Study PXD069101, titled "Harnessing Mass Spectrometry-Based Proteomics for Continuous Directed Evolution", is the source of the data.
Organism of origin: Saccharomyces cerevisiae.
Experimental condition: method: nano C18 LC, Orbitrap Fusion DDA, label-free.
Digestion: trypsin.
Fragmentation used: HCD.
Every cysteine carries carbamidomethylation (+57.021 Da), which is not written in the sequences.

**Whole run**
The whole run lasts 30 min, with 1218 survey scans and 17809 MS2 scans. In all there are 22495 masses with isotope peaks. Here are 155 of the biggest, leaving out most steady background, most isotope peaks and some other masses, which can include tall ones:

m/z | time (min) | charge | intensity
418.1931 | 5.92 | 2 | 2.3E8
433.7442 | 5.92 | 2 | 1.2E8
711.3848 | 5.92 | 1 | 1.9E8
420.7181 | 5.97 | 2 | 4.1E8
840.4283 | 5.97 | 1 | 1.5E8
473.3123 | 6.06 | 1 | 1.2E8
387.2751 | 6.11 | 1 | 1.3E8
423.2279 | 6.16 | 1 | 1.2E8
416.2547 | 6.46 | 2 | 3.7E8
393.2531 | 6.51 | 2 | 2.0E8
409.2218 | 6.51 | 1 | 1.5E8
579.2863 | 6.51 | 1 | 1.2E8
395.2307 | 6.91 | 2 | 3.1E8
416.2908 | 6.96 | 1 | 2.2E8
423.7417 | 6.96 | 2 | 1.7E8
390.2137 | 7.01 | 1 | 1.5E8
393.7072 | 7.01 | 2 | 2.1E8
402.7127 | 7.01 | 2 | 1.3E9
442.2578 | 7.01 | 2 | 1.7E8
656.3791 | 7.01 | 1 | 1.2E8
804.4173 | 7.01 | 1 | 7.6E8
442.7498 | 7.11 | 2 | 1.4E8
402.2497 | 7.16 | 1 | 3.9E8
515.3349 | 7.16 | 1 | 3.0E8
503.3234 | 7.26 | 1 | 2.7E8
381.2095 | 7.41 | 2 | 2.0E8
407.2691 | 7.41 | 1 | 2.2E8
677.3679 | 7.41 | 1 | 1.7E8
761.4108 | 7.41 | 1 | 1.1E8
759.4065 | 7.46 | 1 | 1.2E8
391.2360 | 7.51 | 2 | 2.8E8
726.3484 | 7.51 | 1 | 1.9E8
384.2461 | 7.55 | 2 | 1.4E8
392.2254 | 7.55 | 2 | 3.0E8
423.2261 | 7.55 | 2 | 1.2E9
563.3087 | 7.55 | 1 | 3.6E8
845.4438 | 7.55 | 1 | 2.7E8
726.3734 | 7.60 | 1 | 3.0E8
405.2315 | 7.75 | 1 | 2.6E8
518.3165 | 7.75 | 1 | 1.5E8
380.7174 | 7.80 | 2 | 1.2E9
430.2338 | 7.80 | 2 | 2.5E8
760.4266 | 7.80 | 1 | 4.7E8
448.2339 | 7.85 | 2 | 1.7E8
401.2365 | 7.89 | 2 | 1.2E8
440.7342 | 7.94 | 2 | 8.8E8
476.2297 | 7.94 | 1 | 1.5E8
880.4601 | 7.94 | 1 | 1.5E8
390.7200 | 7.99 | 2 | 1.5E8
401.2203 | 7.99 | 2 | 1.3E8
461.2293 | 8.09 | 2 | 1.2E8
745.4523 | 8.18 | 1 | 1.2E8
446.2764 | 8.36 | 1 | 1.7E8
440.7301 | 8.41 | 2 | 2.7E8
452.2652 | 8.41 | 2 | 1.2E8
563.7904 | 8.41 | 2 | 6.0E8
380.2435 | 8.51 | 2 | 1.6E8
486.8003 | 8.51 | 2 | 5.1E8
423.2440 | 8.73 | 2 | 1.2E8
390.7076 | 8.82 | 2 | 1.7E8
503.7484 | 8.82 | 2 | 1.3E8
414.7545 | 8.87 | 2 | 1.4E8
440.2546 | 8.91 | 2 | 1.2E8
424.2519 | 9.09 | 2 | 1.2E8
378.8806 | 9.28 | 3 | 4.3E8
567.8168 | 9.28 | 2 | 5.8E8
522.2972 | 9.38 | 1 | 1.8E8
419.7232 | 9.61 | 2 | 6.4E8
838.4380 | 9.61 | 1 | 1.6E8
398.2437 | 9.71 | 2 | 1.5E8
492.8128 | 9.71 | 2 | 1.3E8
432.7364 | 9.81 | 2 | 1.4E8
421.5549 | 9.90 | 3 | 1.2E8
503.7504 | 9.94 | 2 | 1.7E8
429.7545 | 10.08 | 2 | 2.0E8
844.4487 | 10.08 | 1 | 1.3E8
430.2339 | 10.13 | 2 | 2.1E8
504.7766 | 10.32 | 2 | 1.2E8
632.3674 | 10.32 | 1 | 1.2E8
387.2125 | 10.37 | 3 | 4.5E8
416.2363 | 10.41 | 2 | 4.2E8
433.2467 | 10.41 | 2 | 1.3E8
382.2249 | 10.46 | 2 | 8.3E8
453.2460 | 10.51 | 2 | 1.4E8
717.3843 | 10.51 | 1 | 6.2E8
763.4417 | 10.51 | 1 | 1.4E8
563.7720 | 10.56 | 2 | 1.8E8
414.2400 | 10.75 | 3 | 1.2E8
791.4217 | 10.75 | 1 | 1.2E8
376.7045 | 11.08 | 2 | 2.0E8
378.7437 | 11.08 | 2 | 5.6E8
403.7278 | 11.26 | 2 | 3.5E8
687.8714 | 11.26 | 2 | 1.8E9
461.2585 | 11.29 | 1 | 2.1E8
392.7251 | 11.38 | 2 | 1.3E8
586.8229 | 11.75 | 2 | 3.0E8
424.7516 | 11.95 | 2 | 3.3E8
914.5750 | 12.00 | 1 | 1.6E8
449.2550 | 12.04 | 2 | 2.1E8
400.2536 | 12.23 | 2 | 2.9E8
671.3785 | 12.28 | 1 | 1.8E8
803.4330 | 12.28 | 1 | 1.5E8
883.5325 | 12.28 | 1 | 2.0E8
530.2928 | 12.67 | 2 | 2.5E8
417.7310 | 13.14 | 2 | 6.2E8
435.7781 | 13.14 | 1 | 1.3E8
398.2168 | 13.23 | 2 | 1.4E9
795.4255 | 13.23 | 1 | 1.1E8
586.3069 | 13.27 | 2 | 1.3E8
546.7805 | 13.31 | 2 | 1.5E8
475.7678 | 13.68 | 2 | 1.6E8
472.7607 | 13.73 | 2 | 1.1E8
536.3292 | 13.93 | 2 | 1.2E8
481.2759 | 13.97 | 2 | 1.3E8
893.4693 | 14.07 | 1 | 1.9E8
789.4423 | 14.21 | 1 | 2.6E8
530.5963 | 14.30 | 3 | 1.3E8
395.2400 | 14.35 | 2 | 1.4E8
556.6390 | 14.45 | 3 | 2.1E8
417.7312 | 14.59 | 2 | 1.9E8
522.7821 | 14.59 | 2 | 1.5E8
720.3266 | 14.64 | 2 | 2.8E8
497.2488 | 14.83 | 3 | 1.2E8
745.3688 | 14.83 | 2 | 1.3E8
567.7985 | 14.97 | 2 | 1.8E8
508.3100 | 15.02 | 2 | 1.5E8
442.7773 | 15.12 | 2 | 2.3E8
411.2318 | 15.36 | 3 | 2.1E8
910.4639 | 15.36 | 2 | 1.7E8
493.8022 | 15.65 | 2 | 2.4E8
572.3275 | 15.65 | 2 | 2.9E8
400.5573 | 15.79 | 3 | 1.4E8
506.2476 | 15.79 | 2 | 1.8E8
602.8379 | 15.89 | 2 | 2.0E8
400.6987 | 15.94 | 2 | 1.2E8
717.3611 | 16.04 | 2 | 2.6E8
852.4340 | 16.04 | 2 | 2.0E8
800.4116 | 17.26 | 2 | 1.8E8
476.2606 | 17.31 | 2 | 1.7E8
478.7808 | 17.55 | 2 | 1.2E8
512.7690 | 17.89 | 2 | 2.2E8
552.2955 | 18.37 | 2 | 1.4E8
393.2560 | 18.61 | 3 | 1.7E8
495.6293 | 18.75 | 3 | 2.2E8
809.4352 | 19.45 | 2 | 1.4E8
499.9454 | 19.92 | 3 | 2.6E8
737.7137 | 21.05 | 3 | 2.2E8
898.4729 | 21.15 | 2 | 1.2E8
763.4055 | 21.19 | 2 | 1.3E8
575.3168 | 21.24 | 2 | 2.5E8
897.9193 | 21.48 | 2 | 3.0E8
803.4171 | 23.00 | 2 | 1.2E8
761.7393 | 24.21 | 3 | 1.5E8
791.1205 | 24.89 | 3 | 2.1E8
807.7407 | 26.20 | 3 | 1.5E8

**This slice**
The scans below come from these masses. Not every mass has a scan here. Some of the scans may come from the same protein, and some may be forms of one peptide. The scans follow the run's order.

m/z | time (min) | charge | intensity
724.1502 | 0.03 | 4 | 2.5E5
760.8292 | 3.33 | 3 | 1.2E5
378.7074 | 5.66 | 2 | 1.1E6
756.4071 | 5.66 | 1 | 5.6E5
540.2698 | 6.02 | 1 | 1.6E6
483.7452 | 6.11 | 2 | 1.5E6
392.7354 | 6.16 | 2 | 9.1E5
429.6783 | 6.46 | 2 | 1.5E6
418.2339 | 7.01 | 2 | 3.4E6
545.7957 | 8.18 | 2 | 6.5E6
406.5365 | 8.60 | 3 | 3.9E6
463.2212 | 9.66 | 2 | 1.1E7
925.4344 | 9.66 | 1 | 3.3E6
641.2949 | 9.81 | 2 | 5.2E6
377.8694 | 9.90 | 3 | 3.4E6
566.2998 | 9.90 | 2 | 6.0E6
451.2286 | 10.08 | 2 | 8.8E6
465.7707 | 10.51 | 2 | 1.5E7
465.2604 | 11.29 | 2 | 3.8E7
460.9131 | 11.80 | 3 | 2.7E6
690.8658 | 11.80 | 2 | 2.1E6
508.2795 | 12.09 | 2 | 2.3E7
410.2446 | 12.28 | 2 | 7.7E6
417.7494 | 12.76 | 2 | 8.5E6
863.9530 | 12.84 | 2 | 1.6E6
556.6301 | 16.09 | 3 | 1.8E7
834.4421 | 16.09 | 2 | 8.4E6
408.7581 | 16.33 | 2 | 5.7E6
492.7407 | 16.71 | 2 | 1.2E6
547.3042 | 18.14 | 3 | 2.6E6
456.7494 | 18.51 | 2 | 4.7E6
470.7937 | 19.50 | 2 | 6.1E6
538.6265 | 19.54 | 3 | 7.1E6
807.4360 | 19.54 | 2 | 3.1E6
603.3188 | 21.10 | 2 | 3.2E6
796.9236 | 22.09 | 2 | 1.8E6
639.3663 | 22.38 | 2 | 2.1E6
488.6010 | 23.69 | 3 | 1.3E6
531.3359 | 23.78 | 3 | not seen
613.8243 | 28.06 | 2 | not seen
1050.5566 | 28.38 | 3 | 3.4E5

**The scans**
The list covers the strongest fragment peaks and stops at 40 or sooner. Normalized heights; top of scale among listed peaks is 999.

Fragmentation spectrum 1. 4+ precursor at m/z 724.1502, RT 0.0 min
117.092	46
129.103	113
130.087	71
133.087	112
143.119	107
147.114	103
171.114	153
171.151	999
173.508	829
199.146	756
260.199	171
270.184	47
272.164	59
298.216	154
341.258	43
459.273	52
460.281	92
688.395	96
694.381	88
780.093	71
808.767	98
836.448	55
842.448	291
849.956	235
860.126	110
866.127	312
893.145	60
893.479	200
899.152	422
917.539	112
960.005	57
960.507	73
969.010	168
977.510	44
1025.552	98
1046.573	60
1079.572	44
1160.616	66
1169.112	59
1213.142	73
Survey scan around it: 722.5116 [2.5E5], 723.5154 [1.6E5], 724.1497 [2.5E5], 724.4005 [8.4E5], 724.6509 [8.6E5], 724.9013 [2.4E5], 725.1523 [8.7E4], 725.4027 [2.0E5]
Ions assigned:
- 147.114: y1 +K
- 260.199: y2 +I
- 460.281: y4 +AE
- 688.395: y6 +LD
- 917.539: y8 +TK
- 459.273: y8++
- 1046.573: y9 +E
- 1160.616: y10 +N
- 694.381: y12++ +LN
- 849.956: y15++ +PVD
- 969.010: y17++ +HT
- 1025.552: y18++ +L
- 808.767: y22+++
- 842.448: y23+++ +T
- 866.127: y24+++ +A
- 899.152: y25+++ +V
- 199.146: b2 +VV
- 298.216: b3 +V
- 129.103: y1-H2O
- 130.087: y1-NH3
- 960.005: y17-H2O++
- 960.507: y17-NH3++
- 171.151: a2
- 143.119: internal-VA-CO
- 171.114: internal-VA
- 270.184: internal-VVA
- 272.164: internal-VAT
Possible sequences: {"VVVATSSSLLHTPVDLNNETKLDAEIK": "99%"}
Protein: 5-methyltetrahydropteroyltriglutamate--homocysteine methyltransferase (MET6, P05694)

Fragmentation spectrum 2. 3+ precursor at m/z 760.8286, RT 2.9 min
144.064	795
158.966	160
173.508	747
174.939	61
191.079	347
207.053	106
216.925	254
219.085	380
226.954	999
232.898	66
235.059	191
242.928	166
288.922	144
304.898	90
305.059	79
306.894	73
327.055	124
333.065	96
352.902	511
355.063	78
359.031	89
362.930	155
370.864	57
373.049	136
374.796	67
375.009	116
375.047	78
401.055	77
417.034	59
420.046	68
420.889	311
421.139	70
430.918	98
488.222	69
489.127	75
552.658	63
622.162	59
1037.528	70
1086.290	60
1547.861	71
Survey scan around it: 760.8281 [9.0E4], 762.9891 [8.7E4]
Ions assigned: no assignments
Possible sequences: no peptide assigned

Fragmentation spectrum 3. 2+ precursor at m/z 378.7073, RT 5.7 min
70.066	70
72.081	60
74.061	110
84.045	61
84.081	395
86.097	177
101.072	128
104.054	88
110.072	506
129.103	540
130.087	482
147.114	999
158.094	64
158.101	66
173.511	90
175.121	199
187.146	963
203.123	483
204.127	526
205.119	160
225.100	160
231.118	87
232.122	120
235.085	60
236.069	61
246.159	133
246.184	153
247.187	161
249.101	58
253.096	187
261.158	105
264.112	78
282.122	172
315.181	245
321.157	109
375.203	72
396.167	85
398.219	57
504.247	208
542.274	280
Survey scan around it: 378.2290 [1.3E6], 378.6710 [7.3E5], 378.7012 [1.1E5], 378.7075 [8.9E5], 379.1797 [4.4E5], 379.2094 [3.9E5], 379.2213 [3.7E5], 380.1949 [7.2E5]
Ions assigned:
- 147.114: y1 +K
- 261.158: y2 +N
- 398.219: y3 +H
- 542.274: y5 +SG
- 129.103: y1-H2O
- 130.087: y1-NH3
- 74.061: a1
- 187.146: a2
- 84.081: K-NH3 immonium
- 86.097: L/I immonium
- 110.072: H immonium
Possible sequences: {"TISGHNK": "95%"}
Protein: Actin-interacting protein 1 (AIP1, P46680)

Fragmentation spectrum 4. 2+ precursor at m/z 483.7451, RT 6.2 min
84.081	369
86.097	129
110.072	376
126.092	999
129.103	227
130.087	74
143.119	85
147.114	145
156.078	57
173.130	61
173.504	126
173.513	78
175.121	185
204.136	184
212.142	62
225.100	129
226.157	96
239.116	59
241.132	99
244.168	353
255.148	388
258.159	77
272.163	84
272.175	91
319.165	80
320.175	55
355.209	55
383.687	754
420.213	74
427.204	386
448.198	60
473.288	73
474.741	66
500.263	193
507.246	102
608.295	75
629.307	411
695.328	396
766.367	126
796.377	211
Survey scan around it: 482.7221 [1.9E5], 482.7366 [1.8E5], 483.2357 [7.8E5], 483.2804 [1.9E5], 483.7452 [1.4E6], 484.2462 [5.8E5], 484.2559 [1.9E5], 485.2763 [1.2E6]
Ions assigned:
- 175.121: y1 +R
- 272.175: y2 +P
- 500.263: y4 +NN
- 629.307: y5 +E
- 766.367: y6 +H
- 383.687: y6++
- 427.204: y7++ +S
- 255.148: y2-NH3
- 320.175: b3-H2O
- 173.130: a2
- 474.741: precursor-H2O++
- 225.100: internal-SH
- 86.097: L/I immonium
- 110.072: H immonium
Possible sequences: {"LSHENNPR": "99%"}
Protein: Fatty aldehyde dehydrogenase HFD1 (HFD1, Q04458)

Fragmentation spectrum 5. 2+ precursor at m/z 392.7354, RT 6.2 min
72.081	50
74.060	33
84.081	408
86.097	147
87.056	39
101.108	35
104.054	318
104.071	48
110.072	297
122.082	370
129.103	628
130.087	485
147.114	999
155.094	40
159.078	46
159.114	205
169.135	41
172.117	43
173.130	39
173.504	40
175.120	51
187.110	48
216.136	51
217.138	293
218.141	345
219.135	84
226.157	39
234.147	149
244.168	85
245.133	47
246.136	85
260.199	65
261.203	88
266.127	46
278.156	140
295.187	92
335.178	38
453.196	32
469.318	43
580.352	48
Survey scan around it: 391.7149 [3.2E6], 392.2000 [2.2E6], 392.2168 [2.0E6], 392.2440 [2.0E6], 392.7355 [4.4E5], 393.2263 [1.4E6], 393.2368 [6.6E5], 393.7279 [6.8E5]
Ions assigned:
- 147.114: y1 +K
- 244.168: y2 +P
- 469.318: y4 +PK
- 187.110: b2 +SV
- 129.103: y1-H2O
- 130.087: y1-NH3
- 226.157: y2-H2O
- 580.352: y5-H2O
- 159.114: a2
- 72.081: V immonium
- 84.081: K-NH3 immonium
- 101.108: K immonium
Possible sequences: {"SVEPKPK": "95%"}
Protein: Histone H2A.Z-specific chaperone CHZ1 (CHZ1, P40019)

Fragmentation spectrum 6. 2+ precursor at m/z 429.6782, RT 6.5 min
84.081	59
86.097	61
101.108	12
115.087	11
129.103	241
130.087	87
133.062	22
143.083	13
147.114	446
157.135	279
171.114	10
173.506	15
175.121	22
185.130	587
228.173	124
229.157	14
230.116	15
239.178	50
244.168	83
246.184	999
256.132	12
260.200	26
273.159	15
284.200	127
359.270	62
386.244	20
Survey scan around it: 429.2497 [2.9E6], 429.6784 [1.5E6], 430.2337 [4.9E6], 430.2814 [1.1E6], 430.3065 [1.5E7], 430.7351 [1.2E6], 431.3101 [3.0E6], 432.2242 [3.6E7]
Ions assigned:
- 133.062: y1 +N
Possible sequences: {"EHMQEAN": "60%"}
Protein: Eukaryotic translation initiation factor 3 subunit I (TIF34, P40217), if the peptide is right

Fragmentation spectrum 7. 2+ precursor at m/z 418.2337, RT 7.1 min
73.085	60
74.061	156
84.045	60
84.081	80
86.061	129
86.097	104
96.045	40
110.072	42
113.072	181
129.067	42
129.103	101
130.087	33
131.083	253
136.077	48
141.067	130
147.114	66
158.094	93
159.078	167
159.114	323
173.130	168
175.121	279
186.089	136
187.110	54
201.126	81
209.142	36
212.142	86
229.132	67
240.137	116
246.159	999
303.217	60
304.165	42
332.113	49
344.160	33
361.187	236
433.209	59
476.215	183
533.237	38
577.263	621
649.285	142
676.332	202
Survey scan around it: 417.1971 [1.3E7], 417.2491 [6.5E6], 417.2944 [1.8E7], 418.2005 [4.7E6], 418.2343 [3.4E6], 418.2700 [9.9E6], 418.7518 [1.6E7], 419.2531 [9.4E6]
Ions assigned: no assignments
Possible sequences: no confident match

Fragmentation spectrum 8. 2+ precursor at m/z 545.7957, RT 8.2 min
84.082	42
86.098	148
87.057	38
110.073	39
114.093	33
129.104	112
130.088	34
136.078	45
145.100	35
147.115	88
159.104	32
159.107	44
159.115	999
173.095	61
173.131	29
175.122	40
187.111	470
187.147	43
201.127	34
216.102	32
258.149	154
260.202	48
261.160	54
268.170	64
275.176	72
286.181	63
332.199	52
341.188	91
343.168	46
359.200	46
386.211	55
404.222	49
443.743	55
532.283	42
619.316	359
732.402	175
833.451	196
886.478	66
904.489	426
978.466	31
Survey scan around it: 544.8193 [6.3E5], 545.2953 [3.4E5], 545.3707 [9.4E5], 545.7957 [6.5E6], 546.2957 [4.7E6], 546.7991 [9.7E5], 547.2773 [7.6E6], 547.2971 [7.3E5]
Ions assigned:
- 147.115: y1 +K
- 275.176: y2 +Q
- 404.222: y3 +E
- 532.283: y4 +Q
- 619.316: y5 +S
- 732.402: y6 +I
- 833.451: y7 +T
- 904.489: y8 +A
- 187.111: b2 +SV
- 258.149: b3 +A
- 359.200: b4 +T
- 129.104: y1-H2O
- 130.088: y1-NH3
- 386.211: y3-H2O
- 886.478: y8-H2O
- 443.743: y8-H2O++
- 341.188: b4-H2O
- 159.115: a2
- 145.100: internal-AT-CO
- 173.095: internal-AT
- 173.131: internal-IS-CO
- 201.127: internal-IS
- 216.102: internal-SQ
- 268.170: internal-ATI-H2O
- 286.181: internal-ATI
- 84.082: K-NH3 immonium
- 86.098: L/I immonium
Possible sequences: {"SVATISQEQK": "99%"}
Protein: Chorismate synthase ARO2 (ARO2, P28777)

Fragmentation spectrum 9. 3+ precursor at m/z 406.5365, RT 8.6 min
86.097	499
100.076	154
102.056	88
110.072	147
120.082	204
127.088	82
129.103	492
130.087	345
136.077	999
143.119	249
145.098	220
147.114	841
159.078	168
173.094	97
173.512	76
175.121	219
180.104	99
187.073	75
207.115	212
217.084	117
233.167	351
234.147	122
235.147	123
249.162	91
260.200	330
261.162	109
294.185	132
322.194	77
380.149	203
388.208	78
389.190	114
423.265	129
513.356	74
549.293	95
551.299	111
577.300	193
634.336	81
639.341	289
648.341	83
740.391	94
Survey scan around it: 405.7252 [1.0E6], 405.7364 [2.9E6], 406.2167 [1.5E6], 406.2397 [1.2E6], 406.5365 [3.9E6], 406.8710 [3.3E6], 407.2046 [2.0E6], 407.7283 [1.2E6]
Ions assigned:
- 147.114: y1 +K
- 159.078: b2 +TG
- 129.103: y1-H2O
- 130.087: y1-NH3
- 86.097: L/I immonium
- 102.056: E immonium
- 110.072: H immonium
Possible sequences: {"TGETMEHIATK": "60%"}
Protein: Mitochondrial import inner membrane translocase subunit TIM44 (TIM44, Q01852), if the peptide is right

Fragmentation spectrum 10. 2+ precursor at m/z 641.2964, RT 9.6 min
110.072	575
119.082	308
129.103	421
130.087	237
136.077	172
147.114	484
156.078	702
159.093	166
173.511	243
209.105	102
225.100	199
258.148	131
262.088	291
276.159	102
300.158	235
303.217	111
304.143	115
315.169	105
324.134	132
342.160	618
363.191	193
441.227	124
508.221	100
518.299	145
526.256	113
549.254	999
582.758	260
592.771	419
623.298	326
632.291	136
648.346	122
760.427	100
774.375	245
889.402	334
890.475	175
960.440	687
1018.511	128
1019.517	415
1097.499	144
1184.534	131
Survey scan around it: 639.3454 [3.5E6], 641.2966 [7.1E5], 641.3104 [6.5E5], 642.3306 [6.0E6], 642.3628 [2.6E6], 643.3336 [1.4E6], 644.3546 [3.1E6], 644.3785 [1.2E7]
Ions assigned:
- 147.114: y1 +K
- 276.159: y2 +E
- 363.191: y3 +S
- 526.256: y4 +Y
- 774.375: y6 +FT
- 889.402: y7 +D
- 960.440: y8 +A
- 1097.499: y9 +H
- 549.254: y9++
- 1184.534: y10 +S
- 592.771: y10++
- 508.221: b5
- 129.103: y1-H2O
- 130.087: y1-NH3
- 258.148: y2-H2O
- 304.143: b3-H2O
- 632.291: precursor-H2O++
- 209.105: internal-HA
- 225.100: internal-SH
- 324.134: internal-HAD
- 110.072: H immonium
- 136.077: Y immonium
Possible sequences: {"PSHADFTYSEK": "99%"}
Protein: Chorismate synthase ARO2 (ARO2, P28777)

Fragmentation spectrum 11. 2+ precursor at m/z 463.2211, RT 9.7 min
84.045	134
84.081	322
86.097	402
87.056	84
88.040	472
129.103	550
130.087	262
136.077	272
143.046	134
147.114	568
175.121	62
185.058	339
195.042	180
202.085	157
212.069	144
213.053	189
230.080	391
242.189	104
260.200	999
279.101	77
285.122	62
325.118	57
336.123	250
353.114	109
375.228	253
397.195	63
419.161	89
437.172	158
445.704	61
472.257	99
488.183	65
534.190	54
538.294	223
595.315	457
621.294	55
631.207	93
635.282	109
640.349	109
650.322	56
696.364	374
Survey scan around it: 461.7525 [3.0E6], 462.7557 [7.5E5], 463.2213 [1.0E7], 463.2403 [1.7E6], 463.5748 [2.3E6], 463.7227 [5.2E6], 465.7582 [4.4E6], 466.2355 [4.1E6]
Ions assigned:
- 147.114: y1 +K
- 260.200: y2 +L
- 375.228: y3 +D
- 538.294: y4 +Y
- 595.315: y5 +G
- 696.364: y6 +T
- 230.080: b2 +DN
- 129.103: y1-H2O
- 130.087: y1-NH3
- 242.189: y2-H2O
- 397.195: y7-NH3++
- 212.069: b2-H2O
- 213.053: b2-NH3
- 534.190: b5-NH3
- 88.040: a1
- 202.085: a2
- 279.101: internal-YD
- 336.123: internal-GYD
- 437.172: internal-TGYD
- 84.081: K-NH3 immonium
- 86.097: L/I immonium
- 87.056: N immonium
- 136.077: Y immonium
Possible sequences: {"DNTGYDLK": "99%"}
Protein: D-2-hydroxyglutarate--pyruvate transhydrogenase DLD3 (DLD3, P39976) (or a close relative)

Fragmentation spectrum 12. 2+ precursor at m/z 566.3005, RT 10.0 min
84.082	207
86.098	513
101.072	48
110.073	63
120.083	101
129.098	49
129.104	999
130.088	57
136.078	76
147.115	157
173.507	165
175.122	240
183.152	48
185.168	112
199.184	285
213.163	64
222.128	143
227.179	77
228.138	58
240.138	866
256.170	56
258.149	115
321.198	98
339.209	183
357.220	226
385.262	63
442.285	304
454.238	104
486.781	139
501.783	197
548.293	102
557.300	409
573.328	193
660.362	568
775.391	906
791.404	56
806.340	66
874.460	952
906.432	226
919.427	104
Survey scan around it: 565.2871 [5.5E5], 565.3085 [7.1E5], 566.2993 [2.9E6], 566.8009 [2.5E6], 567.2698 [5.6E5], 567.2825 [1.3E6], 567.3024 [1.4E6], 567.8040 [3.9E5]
Ions assigned:
- 175.122: y1 +R
- 385.262: y3 +PI
- 442.285: y4 +G
- 573.328: y5 +M
- 660.362: y6 +S
- 775.391: y7 +D
- 874.460: y8 +V
- 501.783: y9++ +K
- 258.149: b2 +EK
- 357.220: b3 +V
- 240.138: b2-H2O
- 339.209: b3-H2O
- 454.238: b4-H2O
- 557.300: precursor-H2O++
- 84.082: K-NH3 immonium
- 86.098: L/I immonium
Possible sequences: {"EKVDSMGPIR": "99%"}
Protein: Chorismate synthase ARO2 (ARO2, P28777)

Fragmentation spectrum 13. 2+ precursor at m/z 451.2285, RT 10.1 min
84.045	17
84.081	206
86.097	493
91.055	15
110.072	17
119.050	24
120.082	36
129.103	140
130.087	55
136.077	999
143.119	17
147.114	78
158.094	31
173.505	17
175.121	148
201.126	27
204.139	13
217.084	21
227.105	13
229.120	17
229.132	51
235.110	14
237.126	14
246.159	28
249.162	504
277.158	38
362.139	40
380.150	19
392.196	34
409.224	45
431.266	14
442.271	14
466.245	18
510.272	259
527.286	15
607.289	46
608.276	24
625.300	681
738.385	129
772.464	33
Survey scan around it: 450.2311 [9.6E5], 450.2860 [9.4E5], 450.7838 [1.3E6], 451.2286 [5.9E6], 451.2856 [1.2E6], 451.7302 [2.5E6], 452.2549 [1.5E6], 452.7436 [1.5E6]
Ions assigned:
- 175.121: y1 +R
- 246.159: y2 +A
- 409.224: y3 +Y
- 510.272: y4 +T
- 625.300: y5 +D
- 738.385: y6 +I
- 277.158: b2 +YI
- 158.094: y1-NH3
- 229.132: y2-NH3
- 392.196: y3-NH3
- 607.289: y5-H2O
- 608.276: y5-NH3
- 249.162: a2
- 201.126: internal-ID-CO
- 217.084: internal-DT
- 229.120: internal-ID
- 235.110: internal-YA
- 362.139: internal-DTY-H2O
- 380.150: internal-DTY
- 86.097: L/I immonium
- 136.077: Y immonium
Possible sequences: {"YIDTYAR": "99%"}
Protein: Arginine--tRNA ligase, cytoplasmic (YDR341C, Q05506)

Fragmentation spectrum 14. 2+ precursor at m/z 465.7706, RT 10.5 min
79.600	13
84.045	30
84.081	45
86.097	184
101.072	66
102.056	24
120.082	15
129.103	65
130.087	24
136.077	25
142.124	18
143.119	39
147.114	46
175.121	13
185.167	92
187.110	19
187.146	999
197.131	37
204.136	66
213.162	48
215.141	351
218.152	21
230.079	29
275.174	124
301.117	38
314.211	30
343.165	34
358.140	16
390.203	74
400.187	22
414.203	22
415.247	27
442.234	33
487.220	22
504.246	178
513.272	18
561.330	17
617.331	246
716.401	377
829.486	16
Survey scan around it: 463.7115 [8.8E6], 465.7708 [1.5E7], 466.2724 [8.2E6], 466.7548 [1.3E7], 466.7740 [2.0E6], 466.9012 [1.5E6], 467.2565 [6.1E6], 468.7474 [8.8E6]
Ions assigned:
- 147.114: y1 +K
- 204.136: y2 +G
- 275.174: y3 +A
- 390.203: y4 +D
- 504.246: y5 +N
- 617.331: y6 +I
- 716.401: y7 +V
- 829.486: y8 +L
- 415.247: y8++
- 215.141: b2 +TL
- 314.211: b3 +V
- 129.103: y1-H2O
- 130.087: y1-NH3
- 187.110: y2-NH3
- 487.220: y5-NH3
- 197.131: b2-H2O
- 187.146: a2
- 185.167: internal-LV-CO
- 213.162: internal-LV
- 230.079: internal-ND
- 301.117: internal-NDA
- 343.165: internal-IND
- 358.140: internal-NDAG
- 414.203: internal-INDA
- 442.234: internal-VIND
- 84.081: K-NH3 immonium
- 86.097: L/I immonium
Possible sequences: {"TLVINDAGK": "99%"}
Protein: Large ribosomal subunit protein eL38 (RPL38, P49167)

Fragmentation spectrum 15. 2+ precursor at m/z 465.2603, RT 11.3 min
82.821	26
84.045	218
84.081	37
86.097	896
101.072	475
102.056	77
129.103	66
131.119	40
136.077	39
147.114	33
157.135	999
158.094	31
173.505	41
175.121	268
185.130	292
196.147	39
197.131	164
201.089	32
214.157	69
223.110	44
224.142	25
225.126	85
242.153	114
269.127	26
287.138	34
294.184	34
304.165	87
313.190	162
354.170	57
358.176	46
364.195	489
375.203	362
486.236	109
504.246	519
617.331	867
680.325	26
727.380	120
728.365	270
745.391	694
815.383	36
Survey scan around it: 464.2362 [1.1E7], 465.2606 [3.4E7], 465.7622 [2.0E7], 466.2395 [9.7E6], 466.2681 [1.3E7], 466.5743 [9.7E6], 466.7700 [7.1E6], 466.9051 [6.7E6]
Ions assigned:
- 175.121: y1 +R
- 304.165: y2 +E
- 375.203: y3 +A
- 504.246: y4 +E
- 617.331: y5 +L
- 745.391: y6 +Q
- 185.130: b2 +AL
- 313.190: b3 +Q
- 158.094: y1-NH3
- 287.138: y2-NH3
- 358.176: y3-NH3
- 486.236: y4-H2O
- 727.380: y6-H2O
- 728.365: y6-NH3
- 364.195: y6-H2O++
- 157.135: a2
- 201.089: internal-EA
- 214.157: internal-LQ-CO
- 242.153: internal-LQ
- 84.045: E-H2O immonium
- 86.097: L/I immonium
- 101.072: Q immonium
- 102.056: E immonium
Possible sequences: {"ALQLEAER": "99%"}
Protein: Aspartate--tRNA ligase, cytoplasmic (DPS1, P04802)

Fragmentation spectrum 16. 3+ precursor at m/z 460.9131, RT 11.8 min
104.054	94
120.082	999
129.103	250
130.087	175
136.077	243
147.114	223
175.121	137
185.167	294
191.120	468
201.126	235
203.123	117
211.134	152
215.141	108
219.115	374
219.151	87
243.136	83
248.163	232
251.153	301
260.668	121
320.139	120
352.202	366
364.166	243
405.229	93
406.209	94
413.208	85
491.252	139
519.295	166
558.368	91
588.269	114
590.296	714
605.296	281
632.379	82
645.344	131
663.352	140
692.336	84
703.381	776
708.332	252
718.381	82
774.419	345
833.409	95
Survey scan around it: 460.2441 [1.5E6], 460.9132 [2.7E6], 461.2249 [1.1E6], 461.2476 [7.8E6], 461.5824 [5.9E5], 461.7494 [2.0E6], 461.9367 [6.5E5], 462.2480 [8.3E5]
Ions assigned:
- 147.114: y1 +K
- 248.163: y2 +T
- 491.252: y4 +NE
- 605.296: y5 +N
- 718.381: y6 +L
- 833.409: y7 +D
- 251.153: b2 +LH
- 352.202: b3 +T
- 663.352: b6 +PVD
- 129.103: y1-H2O
- 130.087: y1-NH3
- 588.269: y5-NH3
- 645.344: b6-H2O
- 413.208: internal-TPVD
Possible sequences: {"LHTPVDLNNETK": "99%"}
Protein: 5-methyltetrahydropteroyltriglutamate--homocysteine methyltransferase (MET6, P05694)

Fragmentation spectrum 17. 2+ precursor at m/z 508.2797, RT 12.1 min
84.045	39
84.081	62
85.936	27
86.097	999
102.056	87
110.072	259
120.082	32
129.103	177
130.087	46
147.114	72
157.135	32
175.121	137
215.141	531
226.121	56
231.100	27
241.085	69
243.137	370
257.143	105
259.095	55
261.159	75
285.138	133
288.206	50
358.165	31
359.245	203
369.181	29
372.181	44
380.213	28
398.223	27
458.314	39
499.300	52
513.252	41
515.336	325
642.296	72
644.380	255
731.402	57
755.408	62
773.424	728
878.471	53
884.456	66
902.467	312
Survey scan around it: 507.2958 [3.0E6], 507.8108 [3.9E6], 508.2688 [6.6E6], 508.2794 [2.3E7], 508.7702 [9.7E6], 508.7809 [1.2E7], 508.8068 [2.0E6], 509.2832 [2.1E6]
Ions assigned:
- 175.121: y1 +R
- 288.206: y2 +L
- 359.245: y3 +A
- 458.314: y4 +V
- 515.336: y5 +G
- 644.380: y6 +E
- 773.424: y7 +E
- 902.467: y8 +E
- 243.137: b2 +IE
- 372.181: b3 +E
- 755.408: y7-H2O
- 884.456: y8-H2O
- 215.141: a2
- 231.100: internal-EE-CO
- 241.085: internal-EE-H2O
- 259.095: internal-EE
- 84.045: E-H2O immonium
- 86.097: L/I immonium
- 102.056: E immonium
Possible sequences: {"IEEEGVALR": "99%"}
Protein: Peroxiredoxin TSA1 (TSA1, P34760)

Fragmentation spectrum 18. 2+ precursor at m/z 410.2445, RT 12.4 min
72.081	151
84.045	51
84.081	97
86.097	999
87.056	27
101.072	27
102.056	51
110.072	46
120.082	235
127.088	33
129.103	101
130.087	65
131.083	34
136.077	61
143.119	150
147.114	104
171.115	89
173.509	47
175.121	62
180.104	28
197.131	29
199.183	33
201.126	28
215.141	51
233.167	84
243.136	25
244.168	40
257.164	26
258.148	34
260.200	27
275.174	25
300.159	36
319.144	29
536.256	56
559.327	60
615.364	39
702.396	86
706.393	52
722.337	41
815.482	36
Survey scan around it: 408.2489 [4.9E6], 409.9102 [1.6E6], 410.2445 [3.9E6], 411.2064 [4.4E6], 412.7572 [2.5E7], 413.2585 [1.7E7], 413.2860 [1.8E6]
Ions assigned:
- 147.114: y1 +K
- 275.174: y2 +Q
- 559.327: y5 +GNI
- 706.393: y6 +F
- 129.103: y1-H2O
- 130.087: y1-NH3
- 258.148: y2-NH3
- 243.136: y4-NH3++
- 233.167: a2
- 84.045: Q-NH3 immonium
- 84.081: K-NH3 immonium
- 86.097: L/I immonium
- 87.056: N immonium
- 101.072: Q immonium
- 120.082: F immonium
Possible sequences: {"LFGNIQK": "98%"}
Protein: DNA-directed RNA polymerase II subunit RPB1 (RPO21, P04050)

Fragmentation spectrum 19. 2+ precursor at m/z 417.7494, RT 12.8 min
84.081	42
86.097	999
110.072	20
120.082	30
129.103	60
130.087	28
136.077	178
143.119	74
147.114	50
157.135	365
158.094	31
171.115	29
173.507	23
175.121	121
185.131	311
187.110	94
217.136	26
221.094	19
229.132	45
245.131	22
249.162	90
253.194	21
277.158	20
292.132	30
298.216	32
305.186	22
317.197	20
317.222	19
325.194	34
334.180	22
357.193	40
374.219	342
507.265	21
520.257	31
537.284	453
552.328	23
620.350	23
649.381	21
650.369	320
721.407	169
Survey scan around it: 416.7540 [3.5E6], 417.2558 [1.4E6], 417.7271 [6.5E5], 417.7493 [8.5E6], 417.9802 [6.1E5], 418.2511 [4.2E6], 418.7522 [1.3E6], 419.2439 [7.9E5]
Ions assigned:
- 175.121: y1 +R
- 317.197: y3 +AA
- 374.219: y4 +G
- 537.284: y5 +Y
- 650.369: y6 +L
- 721.407: y7 +A
- 185.131: b2 +LA
- 298.216: b3 +L
- 158.094: y1-NH3
- 229.132: y2-NH3
- 357.193: y4-NH3
- 520.257: y5-NH3
- 157.135: a2
- 221.094: internal-YG
- 249.162: internal-LY-CO
- 277.158: internal-LY
- 292.132: internal-YGA
- 334.180: internal-LYG
- 86.097: L/I immonium
- 136.077: Y immonium
Possible sequences: {"LALYGAAR": "99%"}
Protein: Arginine--tRNA ligase, cytoplasmic (YDR341C, Q05506)

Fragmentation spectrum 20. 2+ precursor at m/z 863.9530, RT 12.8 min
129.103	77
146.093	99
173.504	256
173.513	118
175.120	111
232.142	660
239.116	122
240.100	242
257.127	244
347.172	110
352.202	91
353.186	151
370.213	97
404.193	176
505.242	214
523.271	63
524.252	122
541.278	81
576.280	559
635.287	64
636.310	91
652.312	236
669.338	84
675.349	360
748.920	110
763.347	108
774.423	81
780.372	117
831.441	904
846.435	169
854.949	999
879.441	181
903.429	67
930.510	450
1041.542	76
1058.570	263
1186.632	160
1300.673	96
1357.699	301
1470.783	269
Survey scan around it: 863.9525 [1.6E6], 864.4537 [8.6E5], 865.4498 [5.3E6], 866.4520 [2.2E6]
Ions assigned:
- 175.120: y1 +R
- 232.142: y2 +G
- 347.172: y3 +N[+0.9840]
- 404.193: y4 +G
- 505.242: y5 +T
- 576.280: y6 +A
- 675.349: y7 +V
- 774.423: y8 +V
- 831.441: y9 +G
- 930.510: y10 +V
- 1058.570: y11 +Q
- 1186.632: y12 +Q
- 1300.673: y13 +N
- 1357.699: y14 +G
- 1470.783: y15 +L
- 257.127: b2 +QQ
- 370.213: b3 +L
- 541.278: b5 +GN
- 669.338: b6 +Q
- 1041.542: y11-NH3
- 239.116: b2-H2O
- 240.100: b2-NH3
- 352.202: b3-H2O
- 353.186: b3-NH3
- 523.271: b5-H2O
- 524.252: b5-NH3
- 652.312: b6-NH3
- 780.372: b7-NH3
- 879.441: b8-NH3
- 854.949: precursor-H2O++
Possible sequences: {"QQLGNQQVGVVATGN[+0.9840]GR": "99%"}
Protein: Actin-interacting protein 1 (AIP1, P46680)

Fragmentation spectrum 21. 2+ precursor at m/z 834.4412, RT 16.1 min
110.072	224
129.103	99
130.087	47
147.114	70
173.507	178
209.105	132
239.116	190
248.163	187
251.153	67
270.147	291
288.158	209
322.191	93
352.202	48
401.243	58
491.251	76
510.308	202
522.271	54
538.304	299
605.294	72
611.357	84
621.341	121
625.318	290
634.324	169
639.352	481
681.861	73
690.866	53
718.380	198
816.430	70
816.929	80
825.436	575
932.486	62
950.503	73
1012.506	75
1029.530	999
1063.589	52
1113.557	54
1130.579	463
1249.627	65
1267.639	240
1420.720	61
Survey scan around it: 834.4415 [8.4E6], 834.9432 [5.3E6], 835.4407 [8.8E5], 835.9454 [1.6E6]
Relative to scan 16, this peptide measures about 287.15 Da heavier. The peaks in common include scan 16's y1, y2, y4, y5 and y6. Shifted by that mass: scan 16's b2 to 538.304 (b5 here), b3 to 639.352 (b6 here), b6 to 950.503 (b9 here).
Ions assigned:
- 147.114: y1 +K
- 248.163: y2 +T
- 491.251: y4 +NE
- 605.294: y5 +N
- 718.380: y6 +L
- 932.486: y8 +VD
- 1029.530: y9 +P
- 1130.579: y10 +T
- 1267.639: y11 +H
- 634.324: y11++
- 690.866: y12++ +L
- 288.158: b3 +SSL
- 401.243: b4 +L
- 538.304: b5 +H
- 639.352: b6 +T
- 950.503: b9 +PVD
- 1063.589: b10 +L
- 1420.720: b13 +NNE
- 129.103: y1-H2O
- 130.087: y1-NH3
- 1012.506: y9-NH3
- 1113.557: y10-NH3
- 1249.627: y11-H2O
- 625.318: y11-H2O++
- 681.861: y12-H2O++
- 270.147: b3-H2O
- 621.341: b6-H2O
- 510.308: a5
- 611.357: a6
- 825.436: precursor-H2O++
- 239.116: internal-HT
- 251.153: internal-LH
- 352.202: internal-LHT
- 110.072: H immonium
Possible sequences: {"SSLLHTPVDLNNETK": "99%"}
Protein: 5-methyltetrahydropteroyltriglutamate--homocysteine methyltransferase (MET6, P05694)

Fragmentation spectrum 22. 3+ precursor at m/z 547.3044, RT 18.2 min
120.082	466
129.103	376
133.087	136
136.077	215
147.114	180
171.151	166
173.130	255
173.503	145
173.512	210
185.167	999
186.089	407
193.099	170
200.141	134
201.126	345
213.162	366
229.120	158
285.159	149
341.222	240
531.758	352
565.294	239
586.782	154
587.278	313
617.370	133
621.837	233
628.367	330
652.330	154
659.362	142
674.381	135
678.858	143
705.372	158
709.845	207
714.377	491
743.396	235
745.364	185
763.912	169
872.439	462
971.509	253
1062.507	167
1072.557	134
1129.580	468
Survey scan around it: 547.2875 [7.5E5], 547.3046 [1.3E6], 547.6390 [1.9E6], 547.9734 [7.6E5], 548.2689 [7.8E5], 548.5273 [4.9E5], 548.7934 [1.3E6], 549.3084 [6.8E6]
Ions assigned:
- 147.114: y1 +K
- 341.222: y3 +PP
- 628.367: y5 +MR
- 743.396: y6 +D
- 872.439: y7 +E
- 971.509: y8 +V
- 1072.557: y9 +T
- 1129.580: y10 +G
- 565.294: y10++
- 621.837: y11++ +L
- 678.858: y12++ +N
- 714.377: y13++ +A
- 763.912: y14++ +V
- 213.162: b2 +IV
- 129.103: y1-H2O
- 705.372: y13-H2O++
- 185.167: a2
- 173.130: internal-TV-CO
- 186.089: internal-AN
- 201.126: internal-TV
- 229.120: internal-VE
- 285.159: internal-VAN
Possible sequences: {"IVANLGTVEDMRPPK": "99%"}
Protein: Diphosphoinositol polyphosphate phosphohydrolase DDP1 (DDP1, Q99321)

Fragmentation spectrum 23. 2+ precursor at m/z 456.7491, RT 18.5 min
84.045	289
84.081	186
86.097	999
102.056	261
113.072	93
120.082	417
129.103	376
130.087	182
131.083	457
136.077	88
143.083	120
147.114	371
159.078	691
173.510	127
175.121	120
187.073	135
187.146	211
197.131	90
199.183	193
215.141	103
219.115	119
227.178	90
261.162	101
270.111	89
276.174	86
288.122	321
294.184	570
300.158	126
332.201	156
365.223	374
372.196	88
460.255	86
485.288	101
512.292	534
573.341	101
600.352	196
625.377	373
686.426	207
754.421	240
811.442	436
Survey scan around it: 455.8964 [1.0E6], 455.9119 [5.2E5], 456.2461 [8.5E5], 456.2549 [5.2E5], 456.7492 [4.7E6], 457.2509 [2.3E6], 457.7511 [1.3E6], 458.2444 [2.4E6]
Ions assigned:
- 147.114: y1 +K
- 294.184: y2 +F
- 365.223: y3 +A
- 512.292: y4 +F
- 625.377: y5 +I
- 754.421: y6 +E
- 811.442: y7 +G
- 159.078: b2 +TG
- 288.122: b3 +E
- 129.103: y1-H2O
- 130.087: y1-NH3
- 276.174: y2-H2O
- 270.111: b3-H2O
- 131.083: a2
- 187.073: internal-GE
- 219.115: internal-FA
- 261.162: internal-IF
- 300.158: internal-GEI
- 332.201: internal-IFA
- 84.045: E-H2O immonium
- 84.081: K-NH3 immonium
- 86.097: L/I immonium
- 102.056: E immonium
- 120.082: F immonium
Possible sequences: {"TGEIFAFK": "99%"}
Protein: Adenosylmethionine-8-amino-7-oxononanoate aminotransferase (BIO3, P50277)

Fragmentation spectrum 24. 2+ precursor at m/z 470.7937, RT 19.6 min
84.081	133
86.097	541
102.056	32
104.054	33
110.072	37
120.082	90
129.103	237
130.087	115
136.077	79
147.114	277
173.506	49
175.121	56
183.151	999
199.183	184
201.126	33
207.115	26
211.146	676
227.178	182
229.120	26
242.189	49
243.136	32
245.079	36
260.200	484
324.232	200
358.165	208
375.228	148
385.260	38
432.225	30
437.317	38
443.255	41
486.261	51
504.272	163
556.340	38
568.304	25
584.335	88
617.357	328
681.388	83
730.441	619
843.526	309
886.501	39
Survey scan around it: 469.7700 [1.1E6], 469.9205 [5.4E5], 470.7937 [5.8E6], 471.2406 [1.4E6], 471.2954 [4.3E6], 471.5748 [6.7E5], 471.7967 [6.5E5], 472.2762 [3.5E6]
Ions assigned:
- 147.114: y1 +K
- 260.200: y2 +L
- 375.228: y3 +D
- 504.272: y4 +E
- 617.357: y5 +I
- 730.441: y6 +I
- 843.526: y7 +L
- 211.146: b2 +PL
- 324.232: b3 +I
- 437.317: b4 +I
- 681.388: b6 +ED
- 129.103: y1-H2O
- 130.087: y1-NH3
- 242.189: y2-H2O
- 486.261: y4-H2O
- 183.151: a2
- 199.183: internal-LI-CO
- 201.126: internal-DL-CO
- 227.178: internal-LI
- 229.120: internal-DL
- 243.136: internal-IE
- 245.079: internal-ED
- 358.165: internal-IED
- 84.081: K-NH3 immonium
- 86.097: L/I immonium
- 102.056: E immonium
Possible sequences: {"PLIIEDLK": "99%"}
Protein: Polyamine N-acetyltransferase 1 (PAA1, Q12447) (or a close relative)

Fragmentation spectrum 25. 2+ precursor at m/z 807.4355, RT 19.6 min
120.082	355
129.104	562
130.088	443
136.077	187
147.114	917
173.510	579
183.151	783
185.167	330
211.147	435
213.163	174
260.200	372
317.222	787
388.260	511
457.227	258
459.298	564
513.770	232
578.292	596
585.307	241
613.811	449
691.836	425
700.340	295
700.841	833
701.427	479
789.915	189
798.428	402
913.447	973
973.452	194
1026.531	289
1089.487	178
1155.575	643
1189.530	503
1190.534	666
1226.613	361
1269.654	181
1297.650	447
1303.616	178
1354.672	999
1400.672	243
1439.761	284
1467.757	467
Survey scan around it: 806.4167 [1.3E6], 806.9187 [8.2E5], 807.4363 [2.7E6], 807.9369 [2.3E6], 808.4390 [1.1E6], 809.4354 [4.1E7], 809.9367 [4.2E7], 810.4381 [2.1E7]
Ions assigned:
- 147.114: y1 +K
- 260.200: y2 +I
- 317.222: y3 +G
- 388.260: y4 +A
- 459.298: y5 +A
- 701.427: y7 +LE
- 585.307: b5
- 913.447: b8 +VND
- 457.227: b8++
- 1026.531: b9 +L
- 513.770: b9++
- 1155.575: b10 +E
- 578.292: b10++
- 1226.613: b11 +A
- 613.811: b11++
- 1297.650: b12 +A
- 1354.672: b13 +G
- 1467.757: b14 +I
- 129.104: y1-H2O
- 130.088: y1-NH3
- 1269.654: a12
- 1439.761: a14
- 798.428: precursor-H2O++
Possible sequences: {"ALRDEVNDLEAAGIK": "99%"}
Protein: 5-methyltetrahydropteroyltriglutamate--homocysteine methyltransferase (MET6, P05694)

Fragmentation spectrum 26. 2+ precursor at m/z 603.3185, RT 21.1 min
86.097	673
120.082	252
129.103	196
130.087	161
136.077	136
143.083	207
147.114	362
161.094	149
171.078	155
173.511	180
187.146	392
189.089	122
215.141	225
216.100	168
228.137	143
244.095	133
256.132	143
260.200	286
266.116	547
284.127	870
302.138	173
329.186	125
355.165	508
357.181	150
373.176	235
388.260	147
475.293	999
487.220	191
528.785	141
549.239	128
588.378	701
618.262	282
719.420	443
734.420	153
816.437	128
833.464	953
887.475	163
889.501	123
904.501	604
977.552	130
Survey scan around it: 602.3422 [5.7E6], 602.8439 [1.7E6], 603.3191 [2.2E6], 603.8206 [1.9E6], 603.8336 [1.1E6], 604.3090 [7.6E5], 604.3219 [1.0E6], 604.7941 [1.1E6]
Ions assigned:
- 147.114: y1 +K
- 260.200: y2 +L
- 388.260: y3 +Q
- 475.293: y4 +S
- 588.378: y5 +I
- 719.420: y6 +M
- 833.464: y7 +N
- 904.501: y8 +A
- 302.138: b3 +[+42.0106]-AST
- 373.176: b4 +A
- 487.220: b5 +N
- 618.262: b6 +M
- 129.103: y1-H2O
- 130.087: y1-NH3
- 816.437: y7-NH3
- 887.475: y8-NH3
- 284.127: b3-H2O
- 355.165: b4-H2O
- 161.094: internal-ST-CO
- 171.078: internal-ST-H2O
- 189.089: internal-ST
- 216.100: internal-SQ
- 329.186: internal-ISQ
- 86.097: L/I immonium
Possible sequences: {"[+42.0106]-ASTANMISQLK": "99%"}
Protein: Arginine--tRNA ligase, cytoplasmic (YDR341C, Q05506)

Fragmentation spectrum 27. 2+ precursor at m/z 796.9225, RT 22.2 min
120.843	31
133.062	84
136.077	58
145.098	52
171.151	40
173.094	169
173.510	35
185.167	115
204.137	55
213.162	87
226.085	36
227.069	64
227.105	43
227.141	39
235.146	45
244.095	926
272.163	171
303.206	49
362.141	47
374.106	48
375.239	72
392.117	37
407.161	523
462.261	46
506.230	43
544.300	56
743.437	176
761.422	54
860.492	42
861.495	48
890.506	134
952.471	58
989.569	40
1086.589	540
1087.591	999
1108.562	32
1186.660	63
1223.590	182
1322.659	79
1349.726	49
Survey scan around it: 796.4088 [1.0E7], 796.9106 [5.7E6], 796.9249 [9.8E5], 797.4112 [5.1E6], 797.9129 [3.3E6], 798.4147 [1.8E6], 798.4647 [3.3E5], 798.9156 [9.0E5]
Ions assigned:
- 204.137: y2 +GK
- 303.206: y3 +V
- 743.437: y7
- 890.506: y8 +F
- 989.569: y9 +V
- 213.162: b2 +VL
- 185.167: a2
Possible sequences: {"VLEDM[+15.9949]VFPTEIVGK": "90%"}
Protein: Small ribosomal subunit protein eS7B (RPS7B, P48164)

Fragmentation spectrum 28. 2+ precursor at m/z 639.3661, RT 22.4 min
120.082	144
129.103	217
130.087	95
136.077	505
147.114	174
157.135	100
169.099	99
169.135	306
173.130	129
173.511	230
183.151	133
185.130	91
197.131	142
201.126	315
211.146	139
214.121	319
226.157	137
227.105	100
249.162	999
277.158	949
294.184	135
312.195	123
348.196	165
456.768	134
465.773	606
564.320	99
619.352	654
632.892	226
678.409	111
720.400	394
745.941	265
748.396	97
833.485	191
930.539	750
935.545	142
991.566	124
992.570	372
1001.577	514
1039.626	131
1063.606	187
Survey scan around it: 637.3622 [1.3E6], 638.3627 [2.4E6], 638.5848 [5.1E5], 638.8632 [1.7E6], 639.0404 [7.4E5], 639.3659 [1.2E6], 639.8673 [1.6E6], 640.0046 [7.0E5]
Ions assigned:
- 147.114: y1 +K
- 619.352: y5
- 720.400: y6 +T
- 833.485: y7 +L
- 930.539: y8 +P
- 465.773: y8++
- 1001.577: y9 +A
- 277.158: b2 +IY
- 348.196: b3 +A
- 129.103: y1-H2O
- 130.087: y1-NH3
- 456.768: y8-H2O++
- 249.162: a2
- 169.099: internal-AP
- 183.151: internal-PL-CO
- 211.146: internal-PL
- 294.184: internal-PLT-H2O
- 312.195: internal-PLT
- 120.082: F immonium
- 136.077: Y immonium
Possible sequences: {"IYAPLTPFVEK": "99%"}
Protein: D-arabinono-1,4-lactone oxidase (ALO1, P54783)

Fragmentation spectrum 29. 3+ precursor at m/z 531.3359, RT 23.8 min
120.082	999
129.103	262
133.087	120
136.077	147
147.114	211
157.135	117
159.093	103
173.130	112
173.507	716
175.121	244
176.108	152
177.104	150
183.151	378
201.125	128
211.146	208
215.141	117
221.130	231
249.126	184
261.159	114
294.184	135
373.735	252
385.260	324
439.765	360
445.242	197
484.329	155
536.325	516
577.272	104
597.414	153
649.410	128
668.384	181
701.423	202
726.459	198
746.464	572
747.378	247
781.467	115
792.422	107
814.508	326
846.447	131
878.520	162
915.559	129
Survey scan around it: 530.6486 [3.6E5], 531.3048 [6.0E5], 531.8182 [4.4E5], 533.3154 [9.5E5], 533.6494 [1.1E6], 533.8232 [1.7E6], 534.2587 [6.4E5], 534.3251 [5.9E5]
Ions assigned:
- 175.121: y1 +R
- 385.260: y3 +PL
- 484.329: y4 +V
- 597.414: y5 +L
- 726.459: y6 +E
Possible sequences: {"LLKPDLSVELVPLR": "90%"}
Protein: Phosphopantetheine adenylyltransferase (CAB4, P53332)

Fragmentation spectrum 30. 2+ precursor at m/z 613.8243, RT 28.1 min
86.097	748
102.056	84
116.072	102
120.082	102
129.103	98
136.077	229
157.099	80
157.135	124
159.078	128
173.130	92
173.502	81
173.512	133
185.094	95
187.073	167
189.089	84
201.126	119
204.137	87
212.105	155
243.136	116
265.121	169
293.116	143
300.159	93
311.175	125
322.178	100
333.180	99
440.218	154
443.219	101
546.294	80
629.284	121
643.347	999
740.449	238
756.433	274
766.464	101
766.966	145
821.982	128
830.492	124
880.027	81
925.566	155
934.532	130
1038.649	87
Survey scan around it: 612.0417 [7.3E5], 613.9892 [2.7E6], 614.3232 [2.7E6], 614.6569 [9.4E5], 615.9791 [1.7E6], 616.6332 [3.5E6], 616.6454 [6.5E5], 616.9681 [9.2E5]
Ions assigned:
- 934.532: y8
- 293.116: b2 +YE
- 129.103: y1-H2O
- 265.121: a2
- 86.097: L/I immonium
- 102.056: E immonium
- 120.082: F immonium
- 136.077: Y immonium
Possible sequences: {"YEIDIADFIK": "60%"}
Protein: Cytosolic neutral trehalase (NTH1, P32356), if the peptide is right

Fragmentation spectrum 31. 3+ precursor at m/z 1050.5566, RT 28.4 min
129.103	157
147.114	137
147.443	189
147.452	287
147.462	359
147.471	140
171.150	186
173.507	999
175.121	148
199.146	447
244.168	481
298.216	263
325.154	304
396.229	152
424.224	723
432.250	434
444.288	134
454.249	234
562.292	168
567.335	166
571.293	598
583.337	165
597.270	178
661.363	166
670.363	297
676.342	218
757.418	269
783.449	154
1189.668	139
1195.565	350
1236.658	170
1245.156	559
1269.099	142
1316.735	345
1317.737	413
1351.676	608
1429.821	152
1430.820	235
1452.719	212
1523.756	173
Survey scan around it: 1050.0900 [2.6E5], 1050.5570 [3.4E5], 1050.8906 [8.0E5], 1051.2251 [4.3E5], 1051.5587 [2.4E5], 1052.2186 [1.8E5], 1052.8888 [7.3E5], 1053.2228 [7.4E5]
Ions assigned:
- 175.121: y1 +R
- 583.337: y5
- 1351.676: y12
- 676.342: y12++
- 1452.719: y13 +T
- 1523.756: y14 +A
- 1245.156: y24++
- 199.146: b2 +VV
- 298.216: b3 +V
- 661.363: b6 +AYE
- 171.150: a2
- 454.249: internal-PVWA
- 567.335: internal-PVWAI
Possible sequences: {"VVVAYEPVWAIGTGLAATPEDAQDIHASIR": "90%"}
Protein: Triosephosphate isomerase (TPI1, P00942)

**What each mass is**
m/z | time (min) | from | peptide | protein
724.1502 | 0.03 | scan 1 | VVVATSSSLLHTPVDLNNETKLDAEIK | MET6
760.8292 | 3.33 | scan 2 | not assigned | -
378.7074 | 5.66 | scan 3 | TISGHNK | AIP1
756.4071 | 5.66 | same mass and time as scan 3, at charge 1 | TISGHNK | AIP1
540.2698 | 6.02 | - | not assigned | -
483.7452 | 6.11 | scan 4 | LSHENNPR | HFD1
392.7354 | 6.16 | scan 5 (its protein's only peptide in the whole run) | SVEPKPK | CHZ1 (rests on one peptide)
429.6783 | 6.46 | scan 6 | EHMQEAN (uncertain) | TIF34, if the peptide is right
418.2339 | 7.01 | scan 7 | not assigned | -
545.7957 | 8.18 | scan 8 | SVATISQEQK | ARO2
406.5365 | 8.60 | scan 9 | TGETMEHIATK (uncertain) | TIM44, if the peptide is right
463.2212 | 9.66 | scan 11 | DNTGYDLK | DLD3 (or a close relative)
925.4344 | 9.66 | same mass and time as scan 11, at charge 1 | DNTGYDLK | DLD3 (or a close relative)
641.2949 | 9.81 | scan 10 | PSHADFTYSEK | ARO2
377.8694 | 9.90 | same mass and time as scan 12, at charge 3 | EKVDSMGPIR | ARO2
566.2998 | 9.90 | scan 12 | EKVDSMGPIR | ARO2
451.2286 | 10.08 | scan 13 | YIDTYAR | YDR341C
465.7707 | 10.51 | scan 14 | TLVINDAGK | RPL38
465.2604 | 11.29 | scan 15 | ALQLEAER | DPS1
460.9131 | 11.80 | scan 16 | LHTPVDLNNETK | MET6
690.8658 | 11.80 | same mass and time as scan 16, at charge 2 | LHTPVDLNNETK | MET6
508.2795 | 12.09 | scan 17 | IEEEGVALR | TSA1
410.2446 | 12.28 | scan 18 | LFGNIQK | RPO21
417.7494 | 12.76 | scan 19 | LALYGAAR | YDR341C
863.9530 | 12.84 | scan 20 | QQLGNQQVGVVATGN[+0.9840]GR | AIP1
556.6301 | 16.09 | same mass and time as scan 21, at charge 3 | SSLLHTPVDLNNETK | MET6
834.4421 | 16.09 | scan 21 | SSLLHTPVDLNNETK | MET6
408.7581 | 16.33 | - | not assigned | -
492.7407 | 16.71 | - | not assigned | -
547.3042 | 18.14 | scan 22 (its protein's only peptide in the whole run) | IVANLGTVEDMRPPK | DDP1 (rests on one peptide)
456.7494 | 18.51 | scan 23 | TGEIFAFK | BIO3
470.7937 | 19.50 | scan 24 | PLIIEDLK | PAA1 (or a close relative)
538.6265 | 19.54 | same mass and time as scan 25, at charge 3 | ALRDEVNDLEAAGIK | MET6
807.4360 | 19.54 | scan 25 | ALRDEVNDLEAAGIK | MET6
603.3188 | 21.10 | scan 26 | [+42.0106]-ASTANMISQLK | YDR341C
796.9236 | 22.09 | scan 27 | VLEDM[+15.9949]VFPTEIVGK | RPS7B
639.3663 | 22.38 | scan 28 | IYAPLTPFVEK | ALO1
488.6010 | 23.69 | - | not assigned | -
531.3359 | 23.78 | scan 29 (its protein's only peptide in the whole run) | LLKPDLSVELVPLR | CAB4 (rests on one peptide)
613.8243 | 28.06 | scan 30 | YEIDIADFIK (uncertain) | NTH1, if the peptide is right
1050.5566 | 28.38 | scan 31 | VVVAYEPVWAIGTGLAATPEDAQDIHASIR | TPI1

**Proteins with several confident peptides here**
- Scans 1, 16, 21 and 25: 4 peptides of 5-methyltetrahydropteroyltriglutamate--homocysteine methyltransferase (MET6, P05694). These scans cover residues 329-355 and 593-607 of its 767 residues.
- Scans 3 and 20: 2 peptides of Actin-interacting protein 1 (AIP1, P46680). These scans cover residues 295-311 and 334-340 of its 615 residues.
- Scans 8, 10 and 12: 3 peptides of Chorismate synthase ARO2 (ARO2, P28777). These scans cover residues 102-112, 182-191 and 312-321 of its 376 residues.
- Scans 13, 19 and 26: 3 peptides of Arginine--tRNA ligase, cytoplasmic (YDR341C, Q05506). These scans cover residues 2-12, 277-283 and 582-589 of its 607 residues.